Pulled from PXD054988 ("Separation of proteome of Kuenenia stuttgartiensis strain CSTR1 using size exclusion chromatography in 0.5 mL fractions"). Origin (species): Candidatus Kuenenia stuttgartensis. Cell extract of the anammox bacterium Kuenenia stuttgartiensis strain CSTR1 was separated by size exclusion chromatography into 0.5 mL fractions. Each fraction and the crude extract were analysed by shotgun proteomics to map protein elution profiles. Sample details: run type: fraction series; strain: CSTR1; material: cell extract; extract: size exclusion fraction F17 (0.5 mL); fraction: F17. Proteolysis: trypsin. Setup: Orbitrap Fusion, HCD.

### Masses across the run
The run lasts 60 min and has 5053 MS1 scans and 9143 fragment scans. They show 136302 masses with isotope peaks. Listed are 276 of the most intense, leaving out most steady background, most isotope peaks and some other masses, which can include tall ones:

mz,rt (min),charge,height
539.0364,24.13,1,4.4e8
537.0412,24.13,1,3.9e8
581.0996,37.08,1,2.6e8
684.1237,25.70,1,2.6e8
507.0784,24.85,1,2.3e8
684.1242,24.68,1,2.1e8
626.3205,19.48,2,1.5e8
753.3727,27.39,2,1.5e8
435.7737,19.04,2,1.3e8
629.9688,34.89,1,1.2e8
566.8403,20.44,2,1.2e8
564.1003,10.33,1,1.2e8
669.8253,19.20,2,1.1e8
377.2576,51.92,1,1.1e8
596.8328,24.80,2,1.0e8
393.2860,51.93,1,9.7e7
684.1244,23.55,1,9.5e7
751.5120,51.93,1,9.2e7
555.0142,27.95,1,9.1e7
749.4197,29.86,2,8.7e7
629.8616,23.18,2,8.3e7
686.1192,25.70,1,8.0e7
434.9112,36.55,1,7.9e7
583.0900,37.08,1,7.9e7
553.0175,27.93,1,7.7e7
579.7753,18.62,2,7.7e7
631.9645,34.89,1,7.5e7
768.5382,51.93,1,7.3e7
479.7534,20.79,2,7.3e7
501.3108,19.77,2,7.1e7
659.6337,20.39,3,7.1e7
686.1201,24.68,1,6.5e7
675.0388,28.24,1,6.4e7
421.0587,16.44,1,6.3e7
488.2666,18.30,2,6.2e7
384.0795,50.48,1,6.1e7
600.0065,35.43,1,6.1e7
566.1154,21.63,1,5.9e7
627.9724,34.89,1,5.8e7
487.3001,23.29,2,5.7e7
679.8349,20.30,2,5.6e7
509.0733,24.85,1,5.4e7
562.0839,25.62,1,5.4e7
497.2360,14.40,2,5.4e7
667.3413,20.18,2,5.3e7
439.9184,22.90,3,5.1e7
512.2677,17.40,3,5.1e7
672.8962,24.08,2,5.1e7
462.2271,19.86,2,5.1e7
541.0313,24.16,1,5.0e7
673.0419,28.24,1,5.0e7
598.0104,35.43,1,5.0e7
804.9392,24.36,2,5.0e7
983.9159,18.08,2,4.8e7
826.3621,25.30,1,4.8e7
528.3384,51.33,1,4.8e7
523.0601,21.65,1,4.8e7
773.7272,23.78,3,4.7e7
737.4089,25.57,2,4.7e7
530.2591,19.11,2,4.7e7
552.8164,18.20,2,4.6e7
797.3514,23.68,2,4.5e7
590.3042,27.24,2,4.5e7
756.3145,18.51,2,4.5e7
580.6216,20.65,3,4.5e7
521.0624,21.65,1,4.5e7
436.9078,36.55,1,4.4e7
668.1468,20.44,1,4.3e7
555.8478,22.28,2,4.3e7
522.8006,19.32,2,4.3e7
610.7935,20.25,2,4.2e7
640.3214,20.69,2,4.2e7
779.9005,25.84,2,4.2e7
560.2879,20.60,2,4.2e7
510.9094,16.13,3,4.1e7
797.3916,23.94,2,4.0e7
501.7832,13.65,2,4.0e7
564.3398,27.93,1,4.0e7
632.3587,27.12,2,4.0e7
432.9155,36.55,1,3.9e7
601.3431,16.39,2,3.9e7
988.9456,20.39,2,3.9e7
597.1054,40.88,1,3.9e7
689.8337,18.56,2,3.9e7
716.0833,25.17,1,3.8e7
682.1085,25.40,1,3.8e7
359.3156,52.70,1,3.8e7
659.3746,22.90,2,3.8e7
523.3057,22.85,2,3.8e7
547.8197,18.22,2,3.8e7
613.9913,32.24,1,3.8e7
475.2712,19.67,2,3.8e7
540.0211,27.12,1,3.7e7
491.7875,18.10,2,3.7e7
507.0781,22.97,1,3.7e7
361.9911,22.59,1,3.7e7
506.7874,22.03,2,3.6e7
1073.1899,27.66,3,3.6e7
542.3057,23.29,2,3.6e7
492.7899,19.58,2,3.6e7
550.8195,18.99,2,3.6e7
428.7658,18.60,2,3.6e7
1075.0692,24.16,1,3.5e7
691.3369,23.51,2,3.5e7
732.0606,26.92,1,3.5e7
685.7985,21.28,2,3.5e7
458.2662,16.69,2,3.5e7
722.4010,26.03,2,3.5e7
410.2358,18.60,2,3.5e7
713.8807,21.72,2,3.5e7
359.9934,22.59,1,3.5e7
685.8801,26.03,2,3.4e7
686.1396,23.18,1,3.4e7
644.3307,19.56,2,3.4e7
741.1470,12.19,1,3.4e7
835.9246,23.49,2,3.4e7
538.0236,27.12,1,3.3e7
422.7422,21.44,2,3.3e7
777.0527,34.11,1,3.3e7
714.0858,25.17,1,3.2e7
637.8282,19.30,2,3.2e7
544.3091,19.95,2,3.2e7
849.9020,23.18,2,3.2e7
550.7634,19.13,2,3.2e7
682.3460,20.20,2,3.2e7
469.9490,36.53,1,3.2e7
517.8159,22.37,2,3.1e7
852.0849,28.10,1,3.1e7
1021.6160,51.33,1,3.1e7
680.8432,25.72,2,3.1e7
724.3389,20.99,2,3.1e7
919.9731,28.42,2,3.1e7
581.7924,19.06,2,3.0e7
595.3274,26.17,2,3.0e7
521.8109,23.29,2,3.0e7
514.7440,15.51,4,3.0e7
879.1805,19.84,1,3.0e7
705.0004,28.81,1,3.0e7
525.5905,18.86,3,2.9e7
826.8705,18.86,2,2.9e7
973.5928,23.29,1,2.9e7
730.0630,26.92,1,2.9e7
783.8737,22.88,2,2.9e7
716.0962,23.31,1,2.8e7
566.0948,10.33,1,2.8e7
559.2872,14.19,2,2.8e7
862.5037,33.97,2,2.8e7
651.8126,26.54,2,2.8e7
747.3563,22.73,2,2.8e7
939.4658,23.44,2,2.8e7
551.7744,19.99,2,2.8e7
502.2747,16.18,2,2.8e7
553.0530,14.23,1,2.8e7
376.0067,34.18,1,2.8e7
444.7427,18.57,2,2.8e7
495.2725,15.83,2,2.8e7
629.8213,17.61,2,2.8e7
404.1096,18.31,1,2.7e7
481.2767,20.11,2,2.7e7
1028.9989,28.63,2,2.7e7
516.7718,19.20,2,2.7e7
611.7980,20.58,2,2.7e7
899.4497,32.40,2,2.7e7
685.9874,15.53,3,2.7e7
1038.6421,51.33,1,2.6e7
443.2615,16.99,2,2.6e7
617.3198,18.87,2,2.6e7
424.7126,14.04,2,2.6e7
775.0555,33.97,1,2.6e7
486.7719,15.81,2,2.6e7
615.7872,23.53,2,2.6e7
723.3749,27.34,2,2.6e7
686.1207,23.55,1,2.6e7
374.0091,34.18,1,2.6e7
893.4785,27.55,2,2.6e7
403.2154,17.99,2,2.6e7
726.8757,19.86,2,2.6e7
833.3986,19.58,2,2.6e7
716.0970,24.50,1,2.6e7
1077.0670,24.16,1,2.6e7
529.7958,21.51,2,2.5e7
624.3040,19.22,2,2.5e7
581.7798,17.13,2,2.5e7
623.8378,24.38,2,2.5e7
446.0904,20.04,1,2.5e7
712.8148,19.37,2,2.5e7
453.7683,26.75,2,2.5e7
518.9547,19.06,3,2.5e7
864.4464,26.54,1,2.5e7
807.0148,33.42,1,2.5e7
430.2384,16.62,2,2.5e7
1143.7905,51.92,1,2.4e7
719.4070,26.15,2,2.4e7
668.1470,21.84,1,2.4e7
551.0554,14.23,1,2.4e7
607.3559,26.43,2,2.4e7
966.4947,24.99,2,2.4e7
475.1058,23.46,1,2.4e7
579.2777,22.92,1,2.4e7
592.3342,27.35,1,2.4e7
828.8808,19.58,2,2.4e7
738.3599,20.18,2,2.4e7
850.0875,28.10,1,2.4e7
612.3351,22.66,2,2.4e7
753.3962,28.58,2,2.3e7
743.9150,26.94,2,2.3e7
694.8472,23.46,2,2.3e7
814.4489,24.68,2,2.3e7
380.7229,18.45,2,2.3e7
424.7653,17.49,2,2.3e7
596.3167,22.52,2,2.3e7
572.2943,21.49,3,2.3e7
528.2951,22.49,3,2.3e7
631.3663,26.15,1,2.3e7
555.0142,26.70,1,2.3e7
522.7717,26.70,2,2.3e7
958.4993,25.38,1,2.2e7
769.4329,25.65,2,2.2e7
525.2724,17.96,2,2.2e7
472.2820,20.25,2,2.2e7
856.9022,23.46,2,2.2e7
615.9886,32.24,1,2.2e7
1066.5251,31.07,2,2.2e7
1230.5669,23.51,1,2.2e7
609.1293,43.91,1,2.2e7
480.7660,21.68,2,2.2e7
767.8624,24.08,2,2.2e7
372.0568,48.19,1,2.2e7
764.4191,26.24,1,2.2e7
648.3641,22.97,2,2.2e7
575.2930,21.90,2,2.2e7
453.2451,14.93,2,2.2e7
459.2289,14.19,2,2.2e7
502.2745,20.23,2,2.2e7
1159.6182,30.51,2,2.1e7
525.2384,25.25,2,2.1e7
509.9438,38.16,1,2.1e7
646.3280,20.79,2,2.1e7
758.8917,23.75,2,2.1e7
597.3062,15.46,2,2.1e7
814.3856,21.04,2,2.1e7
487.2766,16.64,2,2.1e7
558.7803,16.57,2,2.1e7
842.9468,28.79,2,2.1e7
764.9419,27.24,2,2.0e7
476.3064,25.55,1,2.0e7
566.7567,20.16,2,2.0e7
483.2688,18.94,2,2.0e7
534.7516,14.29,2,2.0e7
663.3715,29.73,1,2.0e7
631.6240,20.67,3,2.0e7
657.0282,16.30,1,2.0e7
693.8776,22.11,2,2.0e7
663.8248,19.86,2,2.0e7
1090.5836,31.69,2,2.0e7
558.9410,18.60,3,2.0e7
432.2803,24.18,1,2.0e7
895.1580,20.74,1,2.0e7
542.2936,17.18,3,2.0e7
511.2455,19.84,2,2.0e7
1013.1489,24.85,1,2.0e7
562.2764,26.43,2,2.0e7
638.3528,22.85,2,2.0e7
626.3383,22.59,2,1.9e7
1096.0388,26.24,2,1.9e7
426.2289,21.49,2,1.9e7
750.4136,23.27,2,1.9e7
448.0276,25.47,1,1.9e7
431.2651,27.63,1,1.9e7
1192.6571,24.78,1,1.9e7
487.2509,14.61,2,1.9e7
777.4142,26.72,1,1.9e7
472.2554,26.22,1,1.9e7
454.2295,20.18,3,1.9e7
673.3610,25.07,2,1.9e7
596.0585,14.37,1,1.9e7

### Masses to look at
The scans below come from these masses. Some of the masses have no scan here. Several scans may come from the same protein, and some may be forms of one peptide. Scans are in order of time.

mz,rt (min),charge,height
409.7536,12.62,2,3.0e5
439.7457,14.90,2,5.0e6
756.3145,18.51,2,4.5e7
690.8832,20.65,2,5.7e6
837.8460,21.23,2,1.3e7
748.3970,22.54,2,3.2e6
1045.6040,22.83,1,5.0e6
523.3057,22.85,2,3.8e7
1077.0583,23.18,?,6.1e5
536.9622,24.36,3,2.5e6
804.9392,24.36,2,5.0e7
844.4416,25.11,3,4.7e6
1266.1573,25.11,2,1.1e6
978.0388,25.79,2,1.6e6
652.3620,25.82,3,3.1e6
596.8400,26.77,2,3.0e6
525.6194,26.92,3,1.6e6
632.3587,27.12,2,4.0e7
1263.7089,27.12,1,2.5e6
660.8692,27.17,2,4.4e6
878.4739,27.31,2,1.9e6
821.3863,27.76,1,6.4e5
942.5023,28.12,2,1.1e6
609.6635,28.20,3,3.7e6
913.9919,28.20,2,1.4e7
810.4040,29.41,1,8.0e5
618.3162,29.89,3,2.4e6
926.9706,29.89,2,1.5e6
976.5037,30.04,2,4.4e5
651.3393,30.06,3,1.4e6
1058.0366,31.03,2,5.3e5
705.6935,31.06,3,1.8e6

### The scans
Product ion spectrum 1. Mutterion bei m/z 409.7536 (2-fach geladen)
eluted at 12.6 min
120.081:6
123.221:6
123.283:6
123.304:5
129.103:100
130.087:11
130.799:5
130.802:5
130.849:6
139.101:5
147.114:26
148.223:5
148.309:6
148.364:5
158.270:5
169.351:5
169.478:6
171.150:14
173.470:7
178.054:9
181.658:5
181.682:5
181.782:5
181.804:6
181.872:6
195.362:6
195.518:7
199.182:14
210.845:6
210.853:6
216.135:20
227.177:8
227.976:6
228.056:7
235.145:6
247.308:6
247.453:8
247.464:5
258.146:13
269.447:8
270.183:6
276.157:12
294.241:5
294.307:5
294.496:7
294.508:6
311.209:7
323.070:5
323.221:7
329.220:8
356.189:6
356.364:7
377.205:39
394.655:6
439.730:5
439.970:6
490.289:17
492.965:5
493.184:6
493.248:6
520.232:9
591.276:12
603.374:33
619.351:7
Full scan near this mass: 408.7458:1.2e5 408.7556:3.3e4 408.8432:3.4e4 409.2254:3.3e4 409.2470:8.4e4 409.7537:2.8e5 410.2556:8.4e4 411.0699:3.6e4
What each peak is: 147.114 (y1); 276.157 (y2); 377.205 (y3); 490.289 (y4); 603.374 (y5); 216.135 (b2); 329.220 (b3); 129.103 (y1-H2O); 130.087 (y1-NH3); 258.146 (y2-H2O); 311.209 (b3-H2O)
Ranked matches: {"SKIITEK": 0.90}
Protein: Glutamate-1-semialdehyde 2,1-aminomutase (hemL, Q1Q3G1, Kuenenia stuttgartiensis)

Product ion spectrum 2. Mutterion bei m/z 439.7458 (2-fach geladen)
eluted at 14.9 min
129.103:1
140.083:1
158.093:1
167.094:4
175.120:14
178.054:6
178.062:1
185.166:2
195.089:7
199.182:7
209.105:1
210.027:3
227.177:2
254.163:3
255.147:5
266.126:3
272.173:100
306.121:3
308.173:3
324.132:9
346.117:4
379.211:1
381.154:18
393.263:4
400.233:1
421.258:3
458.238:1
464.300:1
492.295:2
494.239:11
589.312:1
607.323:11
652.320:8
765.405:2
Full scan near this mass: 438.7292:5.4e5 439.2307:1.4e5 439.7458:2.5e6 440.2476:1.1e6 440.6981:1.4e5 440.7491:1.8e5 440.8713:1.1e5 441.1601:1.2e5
What each peak is: 175.120 (y1); 272.173 (y2); 458.238 (y4); 652.320 (y6); 765.405 (y7); 227.177 (b2); 421.258 (b4); 492.295 (b5); 607.323 (b6); 158.093 (y1-NH3); 254.163 (y2-H2O); 255.147 (y2-NH3); 589.312 (b6-H2O); 199.182 (a2); 393.263 (a4); 464.300 (a5); 167.094 (int(GH-CO)); 195.089 (int(GH)); 209.105 (int(HA)); 266.126 (int(GHA)); 308.173 (int(LGH)); 324.132 (int(HAD)); 379.211 (int(LGHA)); 381.154 (int(GHAD))
Ranked matches: {"ILGHADPR": 0.99}
Protein: Glutamate-1-semialdehyde 2,1-aminomutase (hemL, Q1Q3G1, Kuenenia stuttgartiensis)

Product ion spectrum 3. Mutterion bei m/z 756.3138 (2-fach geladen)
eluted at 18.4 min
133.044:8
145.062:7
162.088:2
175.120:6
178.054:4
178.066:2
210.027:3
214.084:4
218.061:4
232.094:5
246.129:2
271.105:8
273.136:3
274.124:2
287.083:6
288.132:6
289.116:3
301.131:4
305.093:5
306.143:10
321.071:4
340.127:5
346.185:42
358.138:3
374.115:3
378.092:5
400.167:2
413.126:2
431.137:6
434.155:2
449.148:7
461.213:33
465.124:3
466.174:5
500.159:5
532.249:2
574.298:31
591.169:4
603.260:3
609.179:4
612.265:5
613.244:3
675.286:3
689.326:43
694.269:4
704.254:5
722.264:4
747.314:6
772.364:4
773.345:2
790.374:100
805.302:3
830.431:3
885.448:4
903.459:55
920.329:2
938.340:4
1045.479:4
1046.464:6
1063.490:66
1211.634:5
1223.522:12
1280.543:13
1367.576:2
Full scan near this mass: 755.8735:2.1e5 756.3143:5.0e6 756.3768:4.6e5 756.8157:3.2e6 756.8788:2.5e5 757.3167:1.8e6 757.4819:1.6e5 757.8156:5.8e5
What each peak is: 175.120 (y1); 346.185 (y3); 461.213 (y4); 574.298 (y5); 689.326 (y6); 790.374 (y7); 903.459 (y8); 1063.490 (y9); 532.249 (y9(2+)); 1223.522 (y10); 612.265 (y10(2+)); 1280.543 (y11); 1367.576 (y12); 145.062 (b2); 232.094 (b3); 289.116 (b4); 449.148 (b5); 609.179 (b6); 722.264 (b7); 938.340 (b9); 772.364 (y7-H2O); 773.345 (y7-NH3); 885.448 (y8-H2O); 1045.479 (y9-H2O); 1046.464 (y9-NH3); 603.260 (y10-H2O(2+)); 675.286 (y12-H2O(2+)); 214.084 (b3-H2O); 271.105 (b4-H2O); 431.137 (b5-H2O); 591.169 (b6-H2O); 704.254 (b7-H2O); 805.302 (b8-H2O); 920.329 (b9-H2O); 694.269 (a7); 747.314 (parent-H2O(2+)); 218.061 (int(GC[Carbamidomethyl])); 246.129 (int(C[Carbamidomethyl]L-CO)); 274.124 (int(C[Carbamidomethyl]L)); 287.083 (int(SGC[Carbamidomethyl]-H2O)); 305.093 (int(SGC[Carbamidomethyl])); 321.071 (int(C[Carbamidomethyl]C[Carbamidomethyl])); 378.092 (int(GC[Carbamidomethyl]C[Carbamidomethyl])); 434.155 (int(C[Carbamidomethyl]C[Carbamidomethyl]L)); 465.124 (int(SGC[Carbamidomethyl]C[Carbamidomethyl])); 133.044 (imm(C(cam)))
Ranked matches: {"SGSGC[Carbamidomethyl]C[Carbamidomethyl]LTDIDGNR": 0.99}
Protein: Glutamate-1-semialdehyde 2,1-aminomutase (hemL, Q1Q3G1, Kuenenia stuttgartiensis)

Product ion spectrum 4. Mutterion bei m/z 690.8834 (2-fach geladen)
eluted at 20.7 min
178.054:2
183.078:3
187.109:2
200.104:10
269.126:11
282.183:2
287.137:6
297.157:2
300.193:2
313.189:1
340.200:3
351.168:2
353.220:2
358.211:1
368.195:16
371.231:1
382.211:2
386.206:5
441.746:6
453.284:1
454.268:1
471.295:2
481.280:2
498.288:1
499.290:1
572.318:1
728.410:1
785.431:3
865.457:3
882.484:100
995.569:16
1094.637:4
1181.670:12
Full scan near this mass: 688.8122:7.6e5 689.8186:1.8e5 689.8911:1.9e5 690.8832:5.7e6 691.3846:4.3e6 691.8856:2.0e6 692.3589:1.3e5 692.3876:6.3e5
What each peak is: 572.318 (y5); 728.410 (y7); 785.431 (y8); 882.484 (y9); 441.746 (y9(2+)); 995.569 (y10); 498.288 (y10(2+)); 1094.637 (y11); 1181.670 (y12); 200.104 (b2); 287.137 (b3); 386.206 (b4); 499.290 (b5); 865.457 (y9-NH3); 183.078 (b2-NH3); 269.126 (b3-H2O); 368.195 (b4-H2O); 481.280 (b5-H2O); 358.211 (a4); 471.295 (a5); 187.109 (int(SV)); 282.183 (int(SVI-H2O)); 300.193 (int(SVI))
Ranked matches: {"AQSVIPGGVNSPVR": 0.99}
Protein: Glutamate-1-semialdehyde 2,1-aminomutase (hemL, Q1Q3G1, Kuenenia stuttgartiensis)

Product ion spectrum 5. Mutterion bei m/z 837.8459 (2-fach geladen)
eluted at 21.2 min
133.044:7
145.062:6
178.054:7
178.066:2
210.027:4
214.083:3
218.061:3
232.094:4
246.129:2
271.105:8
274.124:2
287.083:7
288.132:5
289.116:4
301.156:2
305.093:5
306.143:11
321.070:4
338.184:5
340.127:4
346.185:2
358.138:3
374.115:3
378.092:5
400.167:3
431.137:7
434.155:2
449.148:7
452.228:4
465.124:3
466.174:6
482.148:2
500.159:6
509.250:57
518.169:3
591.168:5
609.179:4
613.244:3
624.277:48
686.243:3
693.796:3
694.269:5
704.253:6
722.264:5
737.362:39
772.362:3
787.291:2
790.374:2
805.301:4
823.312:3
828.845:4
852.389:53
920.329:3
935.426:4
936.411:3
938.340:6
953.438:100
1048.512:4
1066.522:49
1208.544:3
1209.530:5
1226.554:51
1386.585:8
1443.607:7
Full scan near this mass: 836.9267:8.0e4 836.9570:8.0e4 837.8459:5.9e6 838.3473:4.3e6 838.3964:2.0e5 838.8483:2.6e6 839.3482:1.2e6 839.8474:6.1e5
Compared with scan 3, the neutral mass is about 163.06 Da heavier. Shared peaks include that scan's b2, b3, b4, b5, b6, b7 and b9. Shifted by that mass: that scan's y1 to 338.184 (y2 here), y3 to 509.250 (y4 here), y4 to 624.277 (y5 here), y5 to 737.362 (y6 here), y6 to 852.389 (y7 here).
What each peak is: 338.184 (y2); 452.228 (y3); 509.250 (y4); 624.277 (y5); 737.362 (y6); 852.389 (y7); 953.438 (y8); 1066.522 (y9); 1226.554 (y10); 1386.585 (y11); 693.796 (y11(2+)); 1443.607 (y12); 145.062 (b2); 232.094 (b3); 289.116 (b4); 449.148 (b5); 609.179 (b6); 722.264 (b7); 823.312 (b8); 938.340 (b9); 935.426 (y8-H2O); 936.411 (y8-NH3); 1048.512 (y9-H2O); 1208.544 (y10-H2O); 1209.530 (y10-NH3); 214.083 (b3-H2O); 271.105 (b4-H2O); 431.137 (b5-H2O); 591.168 (b6-H2O); 704.253 (b7-H2O); 805.301 (b8-H2O); 920.329 (b9-H2O); 694.269 (a7); 828.845 (parent-H2O(2+)); 218.061 (int(GC[Carbamidomethyl])); 246.129 (int(C[Carbamidomethyl]L-CO)); 274.124 (int(C[Carbamidomethyl]L)); 287.083 (int(SGC[Carbamidomethyl]-H2O)); 305.093 (int(SGC[Carbamidomethyl])); 321.070 (int(C[Carbamidomethyl]C[Carbamidomethyl])); 378.092 (int(GC[Carbamidomethyl]C[Carbamidomethyl])); 434.155 (int(C[Carbamidomethyl]C[Carbamidomethyl]L)); 465.124 (int(SGC[Carbamidomethyl]C[Carbamidomethyl])); 133.044 (imm(C(cam)))
Ranked matches: {"SGSGC[Carbamidomethyl]C[Carbamidomethyl]LTDIDGNRY": 0.99}
Protein: Glutamate-1-semialdehyde 2,1-aminomutase (hemL, Q1Q3G1, Kuenenia stuttgartiensis)

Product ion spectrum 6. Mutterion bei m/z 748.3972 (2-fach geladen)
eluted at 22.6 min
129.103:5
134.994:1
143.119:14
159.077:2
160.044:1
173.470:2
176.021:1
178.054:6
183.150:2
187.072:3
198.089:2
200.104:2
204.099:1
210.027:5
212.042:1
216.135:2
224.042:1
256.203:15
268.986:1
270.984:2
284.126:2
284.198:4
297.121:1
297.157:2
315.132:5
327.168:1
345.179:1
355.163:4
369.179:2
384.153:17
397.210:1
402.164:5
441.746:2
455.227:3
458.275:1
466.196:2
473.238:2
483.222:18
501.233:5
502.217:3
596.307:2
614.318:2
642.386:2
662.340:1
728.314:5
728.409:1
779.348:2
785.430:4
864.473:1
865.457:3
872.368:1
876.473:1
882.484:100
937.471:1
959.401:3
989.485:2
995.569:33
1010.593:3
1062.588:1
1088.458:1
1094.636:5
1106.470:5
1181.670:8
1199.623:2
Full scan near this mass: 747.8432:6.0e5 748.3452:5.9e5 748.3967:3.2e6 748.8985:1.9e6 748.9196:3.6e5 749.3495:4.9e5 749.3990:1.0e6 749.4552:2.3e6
Relative to scan 4, this peptide measures about 115.03 Da heavier. The peaks in common include scan 4's y7, y8, y9, y9(2+), y10, y11 and y12. Moved by the same mass: scan 4's b2 to 315.132 (b3 here), b3 to 402.164 (b4 here), b4 to 501.233 (b5 here), b5 to 614.318 (b6 here).
What each peak is: 458.275 (y4); 728.409 (y7); 785.430 (y8); 882.484 (y9); 441.746 (y9(2+)); 995.569 (y10); 1094.636 (y11); 1181.670 (y12); 187.072 (b2); 315.132 (b3); 402.164 (b4); 501.233 (b5); 614.318 (b6); 864.473 (y9-H2O); 865.457 (y9-NH3); 297.121 (b3-H2O); 384.153 (b4-H2O); 483.222 (b5-H2O); 596.307 (b6-H2O); 159.077 (a2); 473.238 (a5); 200.104 (int(AQ))
Ranked matches: {"DAQSVIPGGVNSPVR": 0.99}
Protein: Glutamate-1-semialdehyde 2,1-aminomutase (hemL, Q1Q3G1, Kuenenia stuttgartiensis)

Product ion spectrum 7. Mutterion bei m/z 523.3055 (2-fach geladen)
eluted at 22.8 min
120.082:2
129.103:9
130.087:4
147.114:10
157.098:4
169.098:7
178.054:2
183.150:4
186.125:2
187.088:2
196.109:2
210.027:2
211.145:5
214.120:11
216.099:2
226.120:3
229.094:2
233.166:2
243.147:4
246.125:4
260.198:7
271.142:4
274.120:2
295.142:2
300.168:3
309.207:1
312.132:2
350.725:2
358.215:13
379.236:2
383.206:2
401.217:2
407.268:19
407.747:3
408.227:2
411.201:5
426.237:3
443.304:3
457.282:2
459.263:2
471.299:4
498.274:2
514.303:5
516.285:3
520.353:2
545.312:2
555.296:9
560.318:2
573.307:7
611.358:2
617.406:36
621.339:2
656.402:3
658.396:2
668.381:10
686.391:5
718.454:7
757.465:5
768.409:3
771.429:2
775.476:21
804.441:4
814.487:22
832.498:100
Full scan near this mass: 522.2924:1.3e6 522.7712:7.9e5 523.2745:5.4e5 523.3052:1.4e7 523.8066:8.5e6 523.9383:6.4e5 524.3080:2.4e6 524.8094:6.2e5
What each peak is: 147.114 (y1); 260.198 (y2); 407.268 (y3); 520.353 (y4); 617.406 (y5); 309.207 (y5(2+)); 718.454 (y6); 775.476 (y7); 832.498 (y8); 214.120 (b3); 271.142 (b4); 129.103 (y1-H2O); 130.087 (y1-NH3); 350.725 (y6-H2O(2+)); 757.465 (y7-H2O); 379.236 (y7-H2O(2+)); 814.487 (y8-H2O); 407.747 (y8-H2O(2+)); 457.282 (y9-H2O(2+)); 196.109 (b3-H2O); 411.201 (b6-H2O); 621.339 (b8-H2O); 768.409 (b9-H2O); 186.125 (a3); 243.147 (a4); 514.303 (parent-H2O(2+)); 157.098 (int(GV)); 183.150 (int(PI-CO)); 211.145 (int(PI)); 216.099 (int(GGT)); 358.215 (int(PIF)); 459.263 (int(TPIF)); 471.299 (int(PIFI)); 120.082 (imm(F))
Ranked matches: {"GGVGGTPIFIK": 0.99}
Protein: Glutamate-1-semialdehyde 2,1-aminomutase (hemL, Q1Q3G1, Kuenenia stuttgartiensis)

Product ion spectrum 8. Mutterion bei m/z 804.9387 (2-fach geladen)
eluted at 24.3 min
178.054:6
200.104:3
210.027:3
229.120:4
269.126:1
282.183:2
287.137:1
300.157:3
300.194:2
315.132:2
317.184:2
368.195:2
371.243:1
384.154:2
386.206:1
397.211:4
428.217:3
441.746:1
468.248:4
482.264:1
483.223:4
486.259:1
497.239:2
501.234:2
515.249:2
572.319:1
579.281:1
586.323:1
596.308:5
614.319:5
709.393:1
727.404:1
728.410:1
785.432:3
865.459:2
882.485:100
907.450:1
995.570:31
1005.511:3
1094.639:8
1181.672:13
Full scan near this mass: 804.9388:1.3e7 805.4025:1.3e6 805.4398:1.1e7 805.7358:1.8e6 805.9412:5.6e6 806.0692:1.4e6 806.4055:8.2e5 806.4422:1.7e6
Relative to scan 6, the neutral mass is about 113.08 Da heavier. Recurring here: that scan's y7, y8, y9, y9(2+), y10, y11 and y12. Shifted by that mass: that scan's b2 to 300.157 (b3 here), b3 to 428.217 (b4 here), b4 to 515.249 (b5 here), b5 to 614.319 (b6 here), b6 to 727.404 (b7 here).
What each peak is: 371.243 (y3); 572.319 (y5); 728.410 (y7); 785.432 (y8); 882.485 (y9); 441.746 (y9(2+)); 995.570 (y10); 1094.639 (y11); 1181.672 (y12); 229.120 (b2); 300.157 (b3); 428.217 (b4); 515.249 (b5); 614.319 (b6); 727.404 (b7); 865.459 (y9-NH3); 497.239 (b5-H2O); 596.308 (b6-H2O); 709.393 (b7-H2O); 586.323 (a6); 200.104 (int(AQ)); 269.126 (int(AQS-H2O)); 282.183 (int(SVI-H2O)); 287.137 (int(AQS)); 300.194 (int(SVI)); 315.132 (int(DAQ)); 386.206 (int(AQSV))
Ranked matches: {"LDAQSVIPGGVNSPVR": 0.99}
Protein: Glutamate-1-semialdehyde 2,1-aminomutase (hemL, Q1Q3G1, Kuenenia stuttgartiensis)

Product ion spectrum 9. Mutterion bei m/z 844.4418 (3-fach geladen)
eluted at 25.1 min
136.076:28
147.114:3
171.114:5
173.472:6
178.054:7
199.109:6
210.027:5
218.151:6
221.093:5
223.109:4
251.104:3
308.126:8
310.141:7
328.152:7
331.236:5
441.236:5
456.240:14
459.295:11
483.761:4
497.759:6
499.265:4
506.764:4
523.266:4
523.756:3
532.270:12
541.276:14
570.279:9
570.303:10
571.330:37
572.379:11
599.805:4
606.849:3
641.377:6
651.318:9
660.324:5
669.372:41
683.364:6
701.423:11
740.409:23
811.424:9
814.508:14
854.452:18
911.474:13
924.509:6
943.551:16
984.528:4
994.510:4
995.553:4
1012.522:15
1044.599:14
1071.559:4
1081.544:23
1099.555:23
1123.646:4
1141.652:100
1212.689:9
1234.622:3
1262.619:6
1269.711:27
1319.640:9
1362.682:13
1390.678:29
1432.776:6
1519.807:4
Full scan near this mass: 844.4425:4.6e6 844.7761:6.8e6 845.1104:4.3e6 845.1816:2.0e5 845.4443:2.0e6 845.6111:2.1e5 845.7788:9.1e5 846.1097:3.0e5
What each peak is: 147.114 (y1); 218.151 (y2); 331.236 (y3); 459.295 (y4); 572.379 (y5); 701.423 (y6); 814.508 (y7); 943.551 (y8); 1044.599 (y9); 1141.652 (y10); 571.330 (y10(2+)); 1212.689 (y11); 606.849 (y11(2+)); 1269.711 (y12); 1432.776 (y13); 1519.807 (y14); 499.265 (b4); 570.303 (b5); 669.372 (b6); 740.409 (b7); 854.452 (b8); 911.474 (b9); 456.240 (b9(2+)); 1012.522 (b10); 506.764 (b10(2+)); 1099.555 (b11); 1262.619 (b12); 1319.640 (b13); 660.324 (b13(2+)); 1390.678 (b14); 1123.646 (y10-H2O); 994.510 (b10-H2O); 497.759 (b10-H2O(2+)); 541.276 (b11-H2O(2+)); 651.318 (b13-H2O(2+)); 641.377 (a6); 984.528 (a10); 1071.559 (a11); 1234.622 (a12); 1362.682 (a14); 171.114 (int(AV)); 199.109 (int(PT)); 221.093 (int(YG)); 223.109 (int(SY-CO)); 251.104 (int(SY)); 308.126 (int(SYG)); 310.141 (int(PTE-H2O)); 328.152 (int(PTE)); 441.236 (int(PTEL)); 570.279 (int(PTELE)); 683.364 (int(PTELEI)); 136.076 (imm(Y))
Ranked matches: {"RVNEAVANGTSYGAPTELEIQLAK": 0.99}
Protein: Glutamate-1-semialdehyde 2,1-aminomutase (hemL, Q1Q3G1, Kuenenia stuttgartiensis)

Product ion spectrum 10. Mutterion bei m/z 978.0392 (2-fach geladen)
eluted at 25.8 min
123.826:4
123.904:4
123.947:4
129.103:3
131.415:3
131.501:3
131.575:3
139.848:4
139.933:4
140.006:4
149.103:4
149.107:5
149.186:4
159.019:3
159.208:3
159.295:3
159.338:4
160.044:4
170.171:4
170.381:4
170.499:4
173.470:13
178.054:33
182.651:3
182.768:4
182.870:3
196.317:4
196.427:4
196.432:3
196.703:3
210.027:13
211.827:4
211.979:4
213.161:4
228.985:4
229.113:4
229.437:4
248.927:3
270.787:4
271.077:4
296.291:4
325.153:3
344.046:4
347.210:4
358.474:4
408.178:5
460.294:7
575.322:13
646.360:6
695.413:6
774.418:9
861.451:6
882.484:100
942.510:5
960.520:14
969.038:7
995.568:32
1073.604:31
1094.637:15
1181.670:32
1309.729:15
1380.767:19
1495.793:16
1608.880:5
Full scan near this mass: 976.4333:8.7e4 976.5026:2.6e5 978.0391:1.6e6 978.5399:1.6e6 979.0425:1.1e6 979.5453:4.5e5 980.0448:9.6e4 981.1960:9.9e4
Against scan 8, the neutral mass is about 346.20 Da heavier. Recurring here: scan 8's y9, y10, y11 and y12. Moved by the same mass: that scan's b2 to 575.322 (b5 here), b3 to 646.360 (b6 here), b4 to 774.418 (b7 here), b5 to 861.451 (b8 here), b6 to 960.520 (b9 here).
What each peak is: 882.484 (y9); 995.568 (y10); 1094.637 (y11); 1181.670 (y12); 1309.729 (y13); 1380.767 (y14); 1495.793 (y15); 1608.880 (y16); 347.210 (b3); 460.294 (b4); 575.322 (b5); 646.360 (b6); 774.418 (b7); 861.451 (b8); 960.520 (b9); 1073.604 (b10); 942.510 (b9-H2O); 969.038 (parent-H2O(2+)); 213.161 (int(VI))
Ranked matches: {"KAFLDAQSVIPGGVNSPVR": 0.90}
Protein: Glutamate-1-semialdehyde 2,1-aminomutase (hemL, Q1Q3G1, Kuenenia stuttgartiensis)

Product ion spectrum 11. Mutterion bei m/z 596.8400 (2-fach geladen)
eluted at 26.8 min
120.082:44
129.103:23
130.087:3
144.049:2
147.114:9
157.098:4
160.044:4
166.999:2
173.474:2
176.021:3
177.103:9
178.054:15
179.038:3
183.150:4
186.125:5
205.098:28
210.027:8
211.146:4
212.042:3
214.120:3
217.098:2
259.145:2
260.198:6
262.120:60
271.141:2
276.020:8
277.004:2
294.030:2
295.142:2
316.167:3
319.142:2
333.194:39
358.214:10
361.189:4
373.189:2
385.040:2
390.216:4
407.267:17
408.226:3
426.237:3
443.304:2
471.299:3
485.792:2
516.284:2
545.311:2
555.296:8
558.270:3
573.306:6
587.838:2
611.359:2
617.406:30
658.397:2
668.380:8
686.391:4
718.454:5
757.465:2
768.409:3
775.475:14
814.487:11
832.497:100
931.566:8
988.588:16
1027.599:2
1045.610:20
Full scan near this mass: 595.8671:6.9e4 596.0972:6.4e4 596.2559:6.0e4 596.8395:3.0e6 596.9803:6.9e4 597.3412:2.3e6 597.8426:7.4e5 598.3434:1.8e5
Compared with scan 7, this peptide measures about 147.07 Da heavier. Recurring here: scan 7's y1, y2, y3, y5, y6, y7 and y8. Shifted by that mass: scan 7's b3 to 361.189 (b4 here).
What each peak is: 147.114 (y1); 260.198 (y2); 407.267 (y3); 617.406 (y5); 718.454 (y6); 775.475 (y7); 832.497 (y8); 931.566 (y9); 988.588 (y10); 1045.610 (y11); 205.098 (b2); 262.120 (b3); 361.189 (b4); 129.103 (y1-H2O); 130.087 (y1-NH3); 757.465 (y7-H2O); 814.487 (y8-H2O); 485.792 (y10-H2O(2+)); 1027.599 (y11-H2O); 558.270 (b7-H2O); 768.409 (b9-H2O); 177.103 (a2); 333.194 (a4); 587.838 (parent-H2O(2+)); 157.098 (int(GV)); 183.150 (int(PI-CO)); 211.146 (int(PI)); 214.120 (int(GGV)); 271.141 (int(GGVG)); 358.214 (int(PIF)); 471.299 (int(PIFI)); 120.082 (imm(F))
Ranked matches: {"FGGVGGTPIFIK": 0.99}
Protein: Glutamate-1-semialdehyde 2,1-aminomutase (hemL, Q1Q3G1, Kuenenia stuttgartiensis)

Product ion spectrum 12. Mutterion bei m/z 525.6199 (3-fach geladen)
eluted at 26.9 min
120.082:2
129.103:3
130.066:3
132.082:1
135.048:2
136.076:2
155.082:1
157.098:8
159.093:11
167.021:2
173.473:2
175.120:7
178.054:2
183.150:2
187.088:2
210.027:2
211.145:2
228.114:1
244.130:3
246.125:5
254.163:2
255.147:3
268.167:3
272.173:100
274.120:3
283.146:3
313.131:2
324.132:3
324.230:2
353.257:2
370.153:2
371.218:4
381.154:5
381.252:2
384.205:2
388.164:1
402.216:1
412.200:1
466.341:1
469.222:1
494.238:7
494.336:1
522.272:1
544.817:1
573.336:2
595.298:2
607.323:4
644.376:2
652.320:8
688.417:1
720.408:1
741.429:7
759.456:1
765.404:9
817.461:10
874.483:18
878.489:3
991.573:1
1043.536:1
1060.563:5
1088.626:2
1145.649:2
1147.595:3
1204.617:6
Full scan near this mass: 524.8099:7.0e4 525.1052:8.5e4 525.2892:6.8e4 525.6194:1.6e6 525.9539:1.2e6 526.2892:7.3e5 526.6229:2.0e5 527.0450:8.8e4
Compared with scan 2, the neutral mass is about 696.36 Da heavier. The peaks in common include scan 2's y1, y2, y6 and y7.
What each peak is: 175.120 (y1); 272.173 (y2); 595.298 (y5); 652.320 (y6); 765.404 (y7); 878.489 (y8); 991.573 (y9); 1088.626 (y10); 544.817 (y10(2+)); 1145.649 (y11); 157.098 (b2); 244.130 (b3); 254.163 (y2-H2O); 255.147 (y2-NH3); 412.200 (b4-H2O); 469.222 (b5-H2O); 129.103 (a2); 155.082 (int(GP)); 183.150 (int(PL-CO)); 211.145 (int(PL)); 246.125 (int(SW-CO)); 268.167 (int(GPL)); 274.120 (int(SW)); 324.132 (int(HAD)); 324.230 (int(PLI)); 381.154 (int(GHAD)); 381.252 (int(GPLI)); 388.164 (int(GSWG)); 494.336 (int(PLILG)); 159.093 (imm(W))
Ranked matches: {"VGSWGPLILGHADPR": 0.99}
Protein: Glutamate-1-semialdehyde 2,1-aminomutase (hemL, Q1Q3G1, Kuenenia stuttgartiensis)

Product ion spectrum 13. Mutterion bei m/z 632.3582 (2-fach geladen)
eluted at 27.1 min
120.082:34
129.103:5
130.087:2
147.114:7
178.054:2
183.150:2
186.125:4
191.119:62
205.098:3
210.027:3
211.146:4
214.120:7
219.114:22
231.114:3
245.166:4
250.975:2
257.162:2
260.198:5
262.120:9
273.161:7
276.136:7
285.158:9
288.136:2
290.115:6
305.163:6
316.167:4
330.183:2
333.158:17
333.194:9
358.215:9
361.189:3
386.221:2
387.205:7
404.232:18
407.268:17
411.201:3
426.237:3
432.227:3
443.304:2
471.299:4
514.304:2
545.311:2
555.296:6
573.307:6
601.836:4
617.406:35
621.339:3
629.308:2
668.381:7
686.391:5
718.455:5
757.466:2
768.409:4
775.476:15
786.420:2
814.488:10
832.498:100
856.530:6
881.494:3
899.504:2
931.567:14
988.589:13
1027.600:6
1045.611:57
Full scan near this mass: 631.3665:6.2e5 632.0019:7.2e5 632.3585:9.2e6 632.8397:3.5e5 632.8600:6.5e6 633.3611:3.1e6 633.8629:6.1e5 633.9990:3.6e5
Against scan 11, this peptide measures about 71.04 Da heavier. Shared peaks include scan 11's y3, y5, y6, y7, y8, y9, y10 and y11. Shifted by that mass: that scan's b2 to 276.136 (b3 here), b3 to 333.158 (b4 here), b4 to 432.227 (b5 here).
What each peak is: 147.114 (y1); 260.198 (y2); 407.268 (y3); 617.406 (y5); 718.455 (y6); 775.476 (y7); 832.498 (y8); 931.567 (y9); 988.589 (y10); 1045.611 (y11); 219.114 (b2); 276.136 (b3); 333.158 (b4); 432.227 (b5); 129.103 (y1-H2O); 130.087 (y1-NH3); 757.466 (y7-H2O); 814.488 (y8-H2O); 1027.600 (y11-H2O); 514.304 (y11-H2O(2+)); 629.308 (b8-H2O); 191.119 (a2); 305.163 (a4); 404.232 (a5); 183.150 (int(PI-CO)); 205.098 (int(FG)); 211.146 (int(PI)); 214.120 (int(GGV)); 262.120 (int(FGG)); 358.215 (int(PIF)); 361.189 (int(FGGV)); 471.299 (int(PIFI)); 120.082 (imm(F))
Ranked matches: {"AFGGVGGTPIFIK": 0.99}
Protein: Glutamate-1-semialdehyde 2,1-aminomutase (hemL, Q1Q3G1, Kuenenia stuttgartiensis)

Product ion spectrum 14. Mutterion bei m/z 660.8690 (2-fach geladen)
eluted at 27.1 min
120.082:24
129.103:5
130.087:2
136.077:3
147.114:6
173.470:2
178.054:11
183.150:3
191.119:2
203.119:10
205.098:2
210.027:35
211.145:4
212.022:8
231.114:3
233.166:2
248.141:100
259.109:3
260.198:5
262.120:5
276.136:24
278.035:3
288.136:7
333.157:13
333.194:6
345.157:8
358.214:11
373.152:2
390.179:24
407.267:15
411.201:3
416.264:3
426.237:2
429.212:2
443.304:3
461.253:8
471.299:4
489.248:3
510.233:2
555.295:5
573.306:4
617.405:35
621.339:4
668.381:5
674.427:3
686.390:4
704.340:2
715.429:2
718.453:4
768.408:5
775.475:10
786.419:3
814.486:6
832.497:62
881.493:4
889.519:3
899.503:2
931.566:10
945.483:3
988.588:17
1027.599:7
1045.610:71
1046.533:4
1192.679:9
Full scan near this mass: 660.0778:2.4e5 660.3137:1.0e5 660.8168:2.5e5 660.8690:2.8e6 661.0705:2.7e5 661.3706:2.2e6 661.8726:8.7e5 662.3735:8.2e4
Compared with scan 13, this peptide measures about 57.02 Da heavier. Shared peaks include that scan's y3, y5, y6, y7, y8, y9, y10 and y11. Shifted by that mass: that scan's b2 to 276.136, b3 to 333.157, b4 to 390.179, b5 to 489.248.
What each peak is: 147.114 (y1); 260.198 (y2); 407.267 (y3); 617.405 (y5); 718.453 (y6); 775.475 (y7); 832.497 (y8); 931.566 (y9); 988.588 (y10); 1045.610 (y11); 1192.679 (y12); 276.136 (b2); 333.157 (b3); 390.179 (b4); 489.248 (b5); 704.340 (b8); 129.103 (y1-H2O); 130.087 (y1-NH3); 814.486 (y8-H2O); 1027.599 (y11-H2O); 248.141 (a2); 461.253 (a5); 183.150 (int(PI-CO)); 205.098 (int(FG)); 211.145 (int(PI)); 262.120 (int(FGG)); 358.214 (int(PIF)); 471.299 (int(PIFI)); 120.082 (imm(F))
Ranked matches: {"[Carbamidomethyl]-AFGGVGGTPIFIK": 0.75}
Protein: Glutamate-1-semialdehyde 2,1-aminomutase (hemL, Q1Q3G1, Kuenenia stuttgartiensis), if the peptide is right

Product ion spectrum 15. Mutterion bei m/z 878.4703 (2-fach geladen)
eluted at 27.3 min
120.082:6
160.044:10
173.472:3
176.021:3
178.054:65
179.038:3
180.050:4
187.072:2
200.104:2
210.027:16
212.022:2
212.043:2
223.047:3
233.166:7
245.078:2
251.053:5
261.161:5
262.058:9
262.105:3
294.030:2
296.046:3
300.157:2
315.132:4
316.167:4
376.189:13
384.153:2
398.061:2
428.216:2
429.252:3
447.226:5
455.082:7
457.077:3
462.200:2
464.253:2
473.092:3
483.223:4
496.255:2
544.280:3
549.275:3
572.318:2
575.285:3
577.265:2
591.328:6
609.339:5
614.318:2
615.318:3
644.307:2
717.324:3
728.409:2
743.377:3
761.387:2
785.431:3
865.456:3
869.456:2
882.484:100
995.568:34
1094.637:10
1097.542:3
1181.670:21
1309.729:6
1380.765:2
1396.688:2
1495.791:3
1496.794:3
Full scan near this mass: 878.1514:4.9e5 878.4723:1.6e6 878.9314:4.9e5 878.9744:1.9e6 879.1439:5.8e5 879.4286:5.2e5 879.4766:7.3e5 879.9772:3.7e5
Against scan 8, the neutral mass is about 147.06 Da heavier. Recurring here: that scan's y5, y7, y8, y9, y10, y11 and y12. Moved by the same mass: scan 8's b2 to 376.189 (b3 here), b3 to 447.226 (b4 here), b4 to 575.285 (b5 here), b6 to 761.387 (b7 here).
What each peak is: 572.318 (y5); 728.409 (y7); 785.431 (y8); 882.484 (y9); 995.568 (y10); 1094.637 (y11); 1181.670 (y12); 1309.729 (y13); 1380.765 (y14); 1495.791 (y15); 261.161 (b2); 376.189 (b3); 447.226 (b4); 575.285 (b5); 761.387 (b7); 865.456 (y9-NH3); 644.307 (b6-H2O); 743.377 (b7-H2O); 233.166 (a2); 187.072 (int(DA)); 200.104 (int(AQ)); 300.157 (int(LDA)); 315.132 (int(DAQ)); 428.216 (int(LDAQ)); 120.082 (imm(F)); 1496.794 (y15 iso1)
Ranked matches: {"FLDAQSVIPGGVNSPVR": 0.99}
Protein: Glutamate-1-semialdehyde 2,1-aminomutase (hemL, Q1Q3G1, Kuenenia stuttgartiensis)

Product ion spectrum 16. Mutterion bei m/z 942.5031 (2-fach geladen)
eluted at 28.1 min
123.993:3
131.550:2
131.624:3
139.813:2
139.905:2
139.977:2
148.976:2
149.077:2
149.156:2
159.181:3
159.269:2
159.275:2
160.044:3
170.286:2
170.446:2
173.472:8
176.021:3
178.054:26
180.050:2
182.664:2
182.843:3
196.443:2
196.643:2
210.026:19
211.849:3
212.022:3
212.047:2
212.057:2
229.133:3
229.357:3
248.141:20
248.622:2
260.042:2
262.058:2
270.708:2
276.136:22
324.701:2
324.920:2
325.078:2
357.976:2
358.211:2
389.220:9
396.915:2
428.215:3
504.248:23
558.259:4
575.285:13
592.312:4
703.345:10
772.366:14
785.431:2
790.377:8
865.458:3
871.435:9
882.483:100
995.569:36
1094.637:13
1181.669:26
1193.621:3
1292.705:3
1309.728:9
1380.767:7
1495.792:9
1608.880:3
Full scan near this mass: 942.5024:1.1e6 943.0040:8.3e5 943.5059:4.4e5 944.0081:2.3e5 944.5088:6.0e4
Relative to scan 10, the neutral mass is about 71.07 Da lighter. Shared peaks include that scan's y9, y10, y11, y12, y13, y14, y15 and y16. Moved by the same mass: that scan's b3 to 276.136 (b2 here), b4 to 389.220 (b3 here), b5 to 504.248 (b4 here), b6 to 575.285 (b5 here), b7 to 703.345 (b6 here).
What each peak is: 785.431 (y8); 882.483 (y9); 995.569 (y10); 1094.637 (y11); 1181.669 (y12); 1309.728 (y13); 1380.767 (y14); 1495.792 (y15); 1608.880 (y16); 276.136 (b2); 389.220 (b3); 504.248 (b4); 575.285 (b5); 703.345 (b6); 790.377 (b7); 865.458 (y9-NH3); 1292.705 (y13-NH3); 772.366 (b7-H2O); 871.435 (b8-H2O); 248.141 (a2); 428.215 (int(LDAQ))
Ranked matches: {"[Carbamidomethyl]-AFLDAQSVIPGGVNSPVR": 0.70}
Protein: Glutamate-1-semialdehyde 2,1-aminomutase (hemL, Q1Q3G1, Kuenenia stuttgartiensis), if the peptide is right

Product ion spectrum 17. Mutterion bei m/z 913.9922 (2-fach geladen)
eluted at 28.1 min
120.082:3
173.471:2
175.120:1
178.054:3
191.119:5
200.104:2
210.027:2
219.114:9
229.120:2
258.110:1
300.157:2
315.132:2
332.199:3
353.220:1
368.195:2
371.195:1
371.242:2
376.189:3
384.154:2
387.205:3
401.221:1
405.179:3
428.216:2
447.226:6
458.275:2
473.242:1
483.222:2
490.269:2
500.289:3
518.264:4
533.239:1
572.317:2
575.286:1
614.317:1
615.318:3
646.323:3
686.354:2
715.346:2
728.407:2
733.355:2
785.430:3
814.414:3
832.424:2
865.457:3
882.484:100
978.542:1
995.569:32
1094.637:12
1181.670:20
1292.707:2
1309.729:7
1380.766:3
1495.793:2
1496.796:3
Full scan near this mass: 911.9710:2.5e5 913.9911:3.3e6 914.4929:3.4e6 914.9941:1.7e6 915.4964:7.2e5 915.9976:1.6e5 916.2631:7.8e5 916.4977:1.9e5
Relative to scan 15, this peptide measures about 71.04 Da heavier. The peaks in common include scan 15's y8, y9, y10, y11, y12, y13, y14 and y15. Shifted by that mass: that scan's b2 to 332.199 (b3 here), b3 to 447.226 (b4 here), b4 to 518.264 (b5 here), b5 to 646.323 (b6 here), b7 to 832.424 (b8 here).
What each peak is: 175.120 (y1); 371.242 (y3); 458.275 (y4); 572.317 (y5); 728.407 (y7); 785.430 (y8); 882.484 (y9); 995.569 (y10); 1094.637 (y11); 1181.670 (y12); 1309.729 (y13); 1380.766 (y14); 1495.793 (y15); 219.114 (b2); 332.199 (b3); 447.226 (b4); 518.264 (b5); 646.323 (b6); 733.355 (b7); 832.424 (b8); 865.457 (y9-NH3); 978.542 (y10-NH3); 1292.707 (y13-NH3); 715.346 (b7-H2O); 814.414 (b8-H2O); 191.119 (a2); 490.269 (a5); 200.104 (int(AQ)); 229.120 (int(LD)); 300.157 (int(LDA)); 315.132 (int(DAQ)); 376.189 (int(FLD)); 428.216 (int(LDAQ)); 120.082 (imm(F)); 1496.796 (y15 iso1)
Ranked matches: {"AFLDAQSVIPGGVNSPVR": 0.99}
Protein: Glutamate-1-semialdehyde 2,1-aminomutase (hemL, Q1Q3G1, Kuenenia stuttgartiensis)

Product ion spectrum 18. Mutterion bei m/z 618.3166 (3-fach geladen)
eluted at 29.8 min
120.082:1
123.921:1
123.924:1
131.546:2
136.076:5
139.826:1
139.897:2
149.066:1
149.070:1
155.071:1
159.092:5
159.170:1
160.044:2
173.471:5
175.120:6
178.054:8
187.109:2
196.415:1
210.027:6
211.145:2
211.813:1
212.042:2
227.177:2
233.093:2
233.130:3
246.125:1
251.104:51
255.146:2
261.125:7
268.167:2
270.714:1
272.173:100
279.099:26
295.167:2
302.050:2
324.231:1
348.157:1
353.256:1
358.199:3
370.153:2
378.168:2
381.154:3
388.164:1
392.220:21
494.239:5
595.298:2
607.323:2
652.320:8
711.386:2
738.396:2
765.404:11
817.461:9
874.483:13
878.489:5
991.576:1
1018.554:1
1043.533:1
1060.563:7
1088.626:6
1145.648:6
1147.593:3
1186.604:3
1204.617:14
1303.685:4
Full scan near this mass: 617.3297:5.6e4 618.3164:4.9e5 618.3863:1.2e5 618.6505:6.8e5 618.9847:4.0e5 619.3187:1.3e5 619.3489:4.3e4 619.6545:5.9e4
Compared with scan 12, this peptide measures about 278.09 Da heavier. Recurring here: that scan's y2, y5, y6, y7, y8, y9, y10 and y11.
What each peak is: 175.120 (y1); 272.173 (y2); 595.298 (y5); 652.320 (y6); 765.404 (y7); 878.489 (y8); 991.576 (y9); 1088.626 (y10); 1145.648 (y11); 738.396 (y14(2+)); 279.099 (b2); 378.168 (b3); 255.146 (y2-NH3); 251.104 (a2); 211.145 (int(PL)); 227.177 (int(LI)); 268.167 (int(GPL)); 324.231 (int(PLI)); 381.154 (int(GHAD)); 388.164 (int(GSWG)); 136.076 (imm(Y)); 159.092 (imm(W))
Ranked matches: {"DYVGSWGPLILGHADPR": 0.99}
Protein: Glutamate-1-semialdehyde 2,1-aminomutase (hemL, Q1Q3G1, Kuenenia stuttgartiensis)

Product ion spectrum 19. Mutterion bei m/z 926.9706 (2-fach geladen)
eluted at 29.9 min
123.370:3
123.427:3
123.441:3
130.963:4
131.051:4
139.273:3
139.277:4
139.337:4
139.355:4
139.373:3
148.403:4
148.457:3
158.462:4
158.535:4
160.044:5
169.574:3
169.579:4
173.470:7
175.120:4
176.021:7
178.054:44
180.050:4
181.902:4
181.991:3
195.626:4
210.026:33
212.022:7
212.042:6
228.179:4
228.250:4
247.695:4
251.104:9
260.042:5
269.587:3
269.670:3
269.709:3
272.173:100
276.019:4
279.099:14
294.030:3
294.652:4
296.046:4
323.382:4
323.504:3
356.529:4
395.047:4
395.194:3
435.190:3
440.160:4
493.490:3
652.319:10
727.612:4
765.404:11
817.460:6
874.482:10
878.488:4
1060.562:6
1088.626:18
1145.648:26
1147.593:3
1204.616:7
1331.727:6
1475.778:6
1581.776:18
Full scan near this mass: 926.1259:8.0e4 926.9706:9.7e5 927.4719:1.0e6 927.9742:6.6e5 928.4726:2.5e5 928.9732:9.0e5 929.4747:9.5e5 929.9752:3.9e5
The same neutral mass as scan 18, in a different charge state and at about the same time. The peaks in common include scan 18's b2, y1, y2, y6, y7, y8, y10 and y11.
What each peak is: 175.120 (y1); 272.173 (y2); 652.319 (y6); 765.404 (y7); 878.488 (y8); 1088.626 (y10); 1145.648 (y11); 1331.727 (y12); 1475.778 (y14); 279.099 (b2); 435.190 (b4); 1581.776 (b15); 251.104 (a2)
Ranked matches: {"DYVGSWGPLILGHADPR": 0.99}
Protein: Glutamate-1-semialdehyde 2,1-aminomutase (hemL, Q1Q3G1, Kuenenia stuttgartiensis)

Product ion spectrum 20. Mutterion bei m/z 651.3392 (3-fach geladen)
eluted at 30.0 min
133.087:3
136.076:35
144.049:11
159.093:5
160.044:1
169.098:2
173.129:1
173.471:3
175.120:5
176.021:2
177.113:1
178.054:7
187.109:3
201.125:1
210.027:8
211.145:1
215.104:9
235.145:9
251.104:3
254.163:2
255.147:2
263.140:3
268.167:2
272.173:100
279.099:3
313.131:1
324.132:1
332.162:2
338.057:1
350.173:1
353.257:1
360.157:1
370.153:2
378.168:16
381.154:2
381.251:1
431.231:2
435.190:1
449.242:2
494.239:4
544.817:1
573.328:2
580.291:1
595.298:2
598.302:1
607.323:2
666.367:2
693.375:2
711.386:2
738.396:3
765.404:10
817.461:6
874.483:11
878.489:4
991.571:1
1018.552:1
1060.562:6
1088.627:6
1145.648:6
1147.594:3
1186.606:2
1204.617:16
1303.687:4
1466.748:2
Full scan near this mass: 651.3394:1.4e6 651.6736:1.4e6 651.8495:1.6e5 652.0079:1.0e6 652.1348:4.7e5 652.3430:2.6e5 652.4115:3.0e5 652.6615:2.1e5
Relative to scan 18, the neutral mass is about 99.07 Da heavier. Recurring here: scan 18's y2, y5, y7, y8, y9, y10, y11 and y14(2+). Shifted by that mass: scan 18's b2 to 378.168 (b3 here).
What each peak is: 175.120 (y1); 272.173 (y2); 595.298 (y5); 765.404 (y7); 878.489 (y8); 991.571 (y9); 1088.627 (y10); 544.817 (y10(2+)); 1145.648 (y11); 573.328 (y11(2+)); 666.367 (y12(2+)); 738.396 (y14(2+)); 215.104 (b2); 378.168 (b3); 254.163 (y2-H2O); 255.147 (y2-NH3); 431.231 (y8-NH3(2+)); 360.157 (b3-H2O); 187.109 (a2); 350.173 (a3); 211.145 (int(PL)); 235.145 (int(YV-CO)); 251.104 (int(DY-CO)); 263.140 (int(YV)); 268.167 (int(GPL)); 279.099 (int(DY)); 324.132 (int(HAD)); 381.154 (int(GHAD)); 381.251 (int(GPLI)); 435.190 (int(DYVG)); 136.076 (imm(Y)); 159.093 (imm(W))
Ranked matches: {"VDYVGSWGPLILGHADPR": 0.99}
Protein: Glutamate-1-semialdehyde 2,1-aminomutase (hemL, Q1Q3G1, Kuenenia stuttgartiensis)

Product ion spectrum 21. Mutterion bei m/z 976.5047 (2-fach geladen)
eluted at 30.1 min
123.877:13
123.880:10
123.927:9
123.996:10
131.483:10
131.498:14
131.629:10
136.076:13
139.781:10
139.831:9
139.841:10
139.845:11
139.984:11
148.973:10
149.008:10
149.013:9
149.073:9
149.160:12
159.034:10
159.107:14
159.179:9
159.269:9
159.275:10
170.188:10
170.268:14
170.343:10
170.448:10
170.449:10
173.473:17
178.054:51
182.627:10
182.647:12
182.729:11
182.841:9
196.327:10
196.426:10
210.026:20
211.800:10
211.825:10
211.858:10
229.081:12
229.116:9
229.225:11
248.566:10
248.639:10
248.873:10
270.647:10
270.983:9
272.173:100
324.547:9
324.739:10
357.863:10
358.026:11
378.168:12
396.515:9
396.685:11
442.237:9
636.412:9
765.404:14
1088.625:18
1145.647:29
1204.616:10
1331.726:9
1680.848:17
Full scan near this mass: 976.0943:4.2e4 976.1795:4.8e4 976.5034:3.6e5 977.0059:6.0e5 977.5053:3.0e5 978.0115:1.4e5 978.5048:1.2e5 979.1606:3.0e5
Same neutral mass as scan 20, at another charge and at about the same time. The peaks in common include scan 20's b3, y2, y7, y10 and y11.
What each peak is: 272.173 (y2); 765.404 (y7); 1088.625 (y10); 1145.647 (y11); 1331.726 (y12); 378.168 (b3); 1680.848 (b16); 136.076 (imm(Y))
Ranked matches: {"VDYVGSWGPLILGHADPR": 0.90}
Protein: Glutamate-1-semialdehyde 2,1-aminomutase (hemL, Q1Q3G1, Kuenenia stuttgartiensis)

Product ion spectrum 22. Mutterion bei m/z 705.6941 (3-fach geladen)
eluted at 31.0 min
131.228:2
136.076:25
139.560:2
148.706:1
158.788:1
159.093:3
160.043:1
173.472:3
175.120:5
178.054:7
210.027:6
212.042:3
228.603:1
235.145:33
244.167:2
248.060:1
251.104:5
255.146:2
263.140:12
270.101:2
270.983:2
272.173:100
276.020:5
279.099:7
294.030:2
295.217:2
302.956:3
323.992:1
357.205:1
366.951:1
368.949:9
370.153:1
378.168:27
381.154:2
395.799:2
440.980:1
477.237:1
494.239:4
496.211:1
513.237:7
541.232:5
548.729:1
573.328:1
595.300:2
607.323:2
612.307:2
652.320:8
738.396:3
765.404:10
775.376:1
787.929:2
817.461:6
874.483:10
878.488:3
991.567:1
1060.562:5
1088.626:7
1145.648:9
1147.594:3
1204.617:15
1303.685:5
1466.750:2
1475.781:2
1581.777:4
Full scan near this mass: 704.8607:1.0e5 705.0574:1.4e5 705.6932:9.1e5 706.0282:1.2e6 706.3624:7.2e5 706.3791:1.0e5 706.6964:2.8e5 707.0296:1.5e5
Relative to scan 20, this peptide measures about 163.06 Da heavier. Shared peaks include that scan's y5, y7, y8, y9, y10, y11, y11(2+) and y14(2+). Shifted by that mass: scan 20's b2 to 378.168 (b3 here), b3 to 541.232 (b4 here).
What each peak is: 175.120 (y1); 272.173 (y2); 595.300 (y5); 652.320 (y6); 765.404 (y7); 878.488 (y8); 991.567 (y9); 1088.626 (y10); 1145.648 (y11); 573.328 (y11(2+)); 1475.781 (y14); 738.396 (y14(2+)); 787.929 (y15(2+)); 263.140 (b2); 378.168 (b3); 541.232 (b4); 255.146 (y2-NH3); 235.145 (a2); 513.237 (a4); 251.104 (int(DY-CO)); 279.099 (int(DY)); 381.154 (int(GHAD)); 477.237 (int(VDYV)); 136.076 (imm(Y)); 159.093 (imm(W))
Ranked matches: {"YVDYVGSWGPLILGHADPR": 0.99}
Protein: Glutamate-1-semialdehyde 2,1-aminomutase (hemL, Q1Q3G1, Kuenenia stuttgartiensis)

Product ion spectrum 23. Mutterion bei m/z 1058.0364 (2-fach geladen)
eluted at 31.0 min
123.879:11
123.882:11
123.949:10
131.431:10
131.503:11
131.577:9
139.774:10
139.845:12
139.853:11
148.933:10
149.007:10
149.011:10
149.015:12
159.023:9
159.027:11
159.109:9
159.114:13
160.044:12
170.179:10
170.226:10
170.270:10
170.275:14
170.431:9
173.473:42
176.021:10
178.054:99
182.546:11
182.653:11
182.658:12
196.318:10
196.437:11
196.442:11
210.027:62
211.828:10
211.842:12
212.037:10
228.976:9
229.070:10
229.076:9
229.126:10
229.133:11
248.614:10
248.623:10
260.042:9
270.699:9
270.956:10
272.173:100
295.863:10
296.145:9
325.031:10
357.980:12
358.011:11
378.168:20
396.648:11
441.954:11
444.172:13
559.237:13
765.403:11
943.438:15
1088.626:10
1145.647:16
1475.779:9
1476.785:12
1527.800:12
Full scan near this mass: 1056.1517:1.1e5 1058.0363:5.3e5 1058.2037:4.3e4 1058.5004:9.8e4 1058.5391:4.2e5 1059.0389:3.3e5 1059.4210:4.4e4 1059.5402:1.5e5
Same neutral mass as scan 22, at another charge and at about the same time. Recurring here: that scan's b3, y2, y7, y10, y11 and y14.
What each peak is: 272.173 (y2); 765.403 (y7); 1088.626 (y10); 1145.647 (y11); 1475.779 (y14); 378.168 (b3); 1476.785 (y14 iso1)
Ranked matches: {"YVDYVGSWGPLILGHADPR": 0.90}
Protein: Glutamate-1-semialdehyde 2,1-aminomutase (hemL, Q1Q3G1, Kuenenia stuttgartiensis)

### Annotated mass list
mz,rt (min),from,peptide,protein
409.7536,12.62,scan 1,SKIITEK,hemL
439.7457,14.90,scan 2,ILGHADPR,hemL
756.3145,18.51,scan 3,SGSGC[Carbamidomethyl]C[Carbamidomethyl]LTDIDGNR,hemL
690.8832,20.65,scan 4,AQSVIPGGVNSPVR,hemL
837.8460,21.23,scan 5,SGSGC[Carbamidomethyl]C[Carbamidomethyl]LTDIDGNRY,hemL
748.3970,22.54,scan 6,DAQSVIPGGVNSPVR,hemL
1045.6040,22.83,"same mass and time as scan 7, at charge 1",GGVGGTPIFIK,hemL
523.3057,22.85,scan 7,GGVGGTPIFIK,hemL
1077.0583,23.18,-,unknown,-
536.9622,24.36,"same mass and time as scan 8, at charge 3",LDAQSVIPGGVNSPVR,hemL
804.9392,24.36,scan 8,LDAQSVIPGGVNSPVR,hemL
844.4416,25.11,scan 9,RVNEAVANGTSYGAPTELEIQLAK,hemL
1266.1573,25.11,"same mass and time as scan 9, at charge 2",RVNEAVANGTSYGAPTELEIQLAK,hemL
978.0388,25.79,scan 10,KAFLDAQSVIPGGVNSPVR,hemL
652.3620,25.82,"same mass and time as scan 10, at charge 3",KAFLDAQSVIPGGVNSPVR,hemL
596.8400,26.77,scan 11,FGGVGGTPIFIK,hemL
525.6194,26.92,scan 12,VGSWGPLILGHADPR,hemL
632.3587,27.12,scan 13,AFGGVGGTPIFIK,hemL
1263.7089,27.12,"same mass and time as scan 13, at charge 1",AFGGVGGTPIFIK,hemL
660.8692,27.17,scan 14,[Carbamidomethyl]-AFGGVGGTPIFIK (uncertain),"hemL, if the peptide is right"
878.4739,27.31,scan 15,FLDAQSVIPGGVNSPVR,hemL
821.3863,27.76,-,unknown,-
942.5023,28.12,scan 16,[Carbamidomethyl]-AFLDAQSVIPGGVNSPVR (uncertain),"hemL, if the peptide is right"
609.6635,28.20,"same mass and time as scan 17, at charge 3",AFLDAQSVIPGGVNSPVR,hemL
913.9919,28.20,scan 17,AFLDAQSVIPGGVNSPVR,hemL
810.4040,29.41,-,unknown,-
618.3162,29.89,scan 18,DYVGSWGPLILGHADPR,hemL
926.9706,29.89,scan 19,DYVGSWGPLILGHADPR,hemL
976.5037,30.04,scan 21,VDYVGSWGPLILGHADPR,hemL
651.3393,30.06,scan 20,VDYVGSWGPLILGHADPR,hemL
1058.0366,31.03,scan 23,YVDYVGSWGPLILGHADPR,hemL
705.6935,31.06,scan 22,YVDYVGSWGPLILGHADPR,hemL

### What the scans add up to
- Scans 1, 2, 3, 4, 5, 6, 7, 8, 9, 10, 11, 12, 13, 15, 17, 18, 19, 20, 21, 22 and 23: 18 peptides of Glutamate-1-semialdehyde 2,1-aminomutase (hemL, Q1Q3G1, Kuenenia stuttgartiensis). These scans cover residues 26-32, 35-99 and 103-126 of its 454 residues. Scans 14 and 16 may belong here too.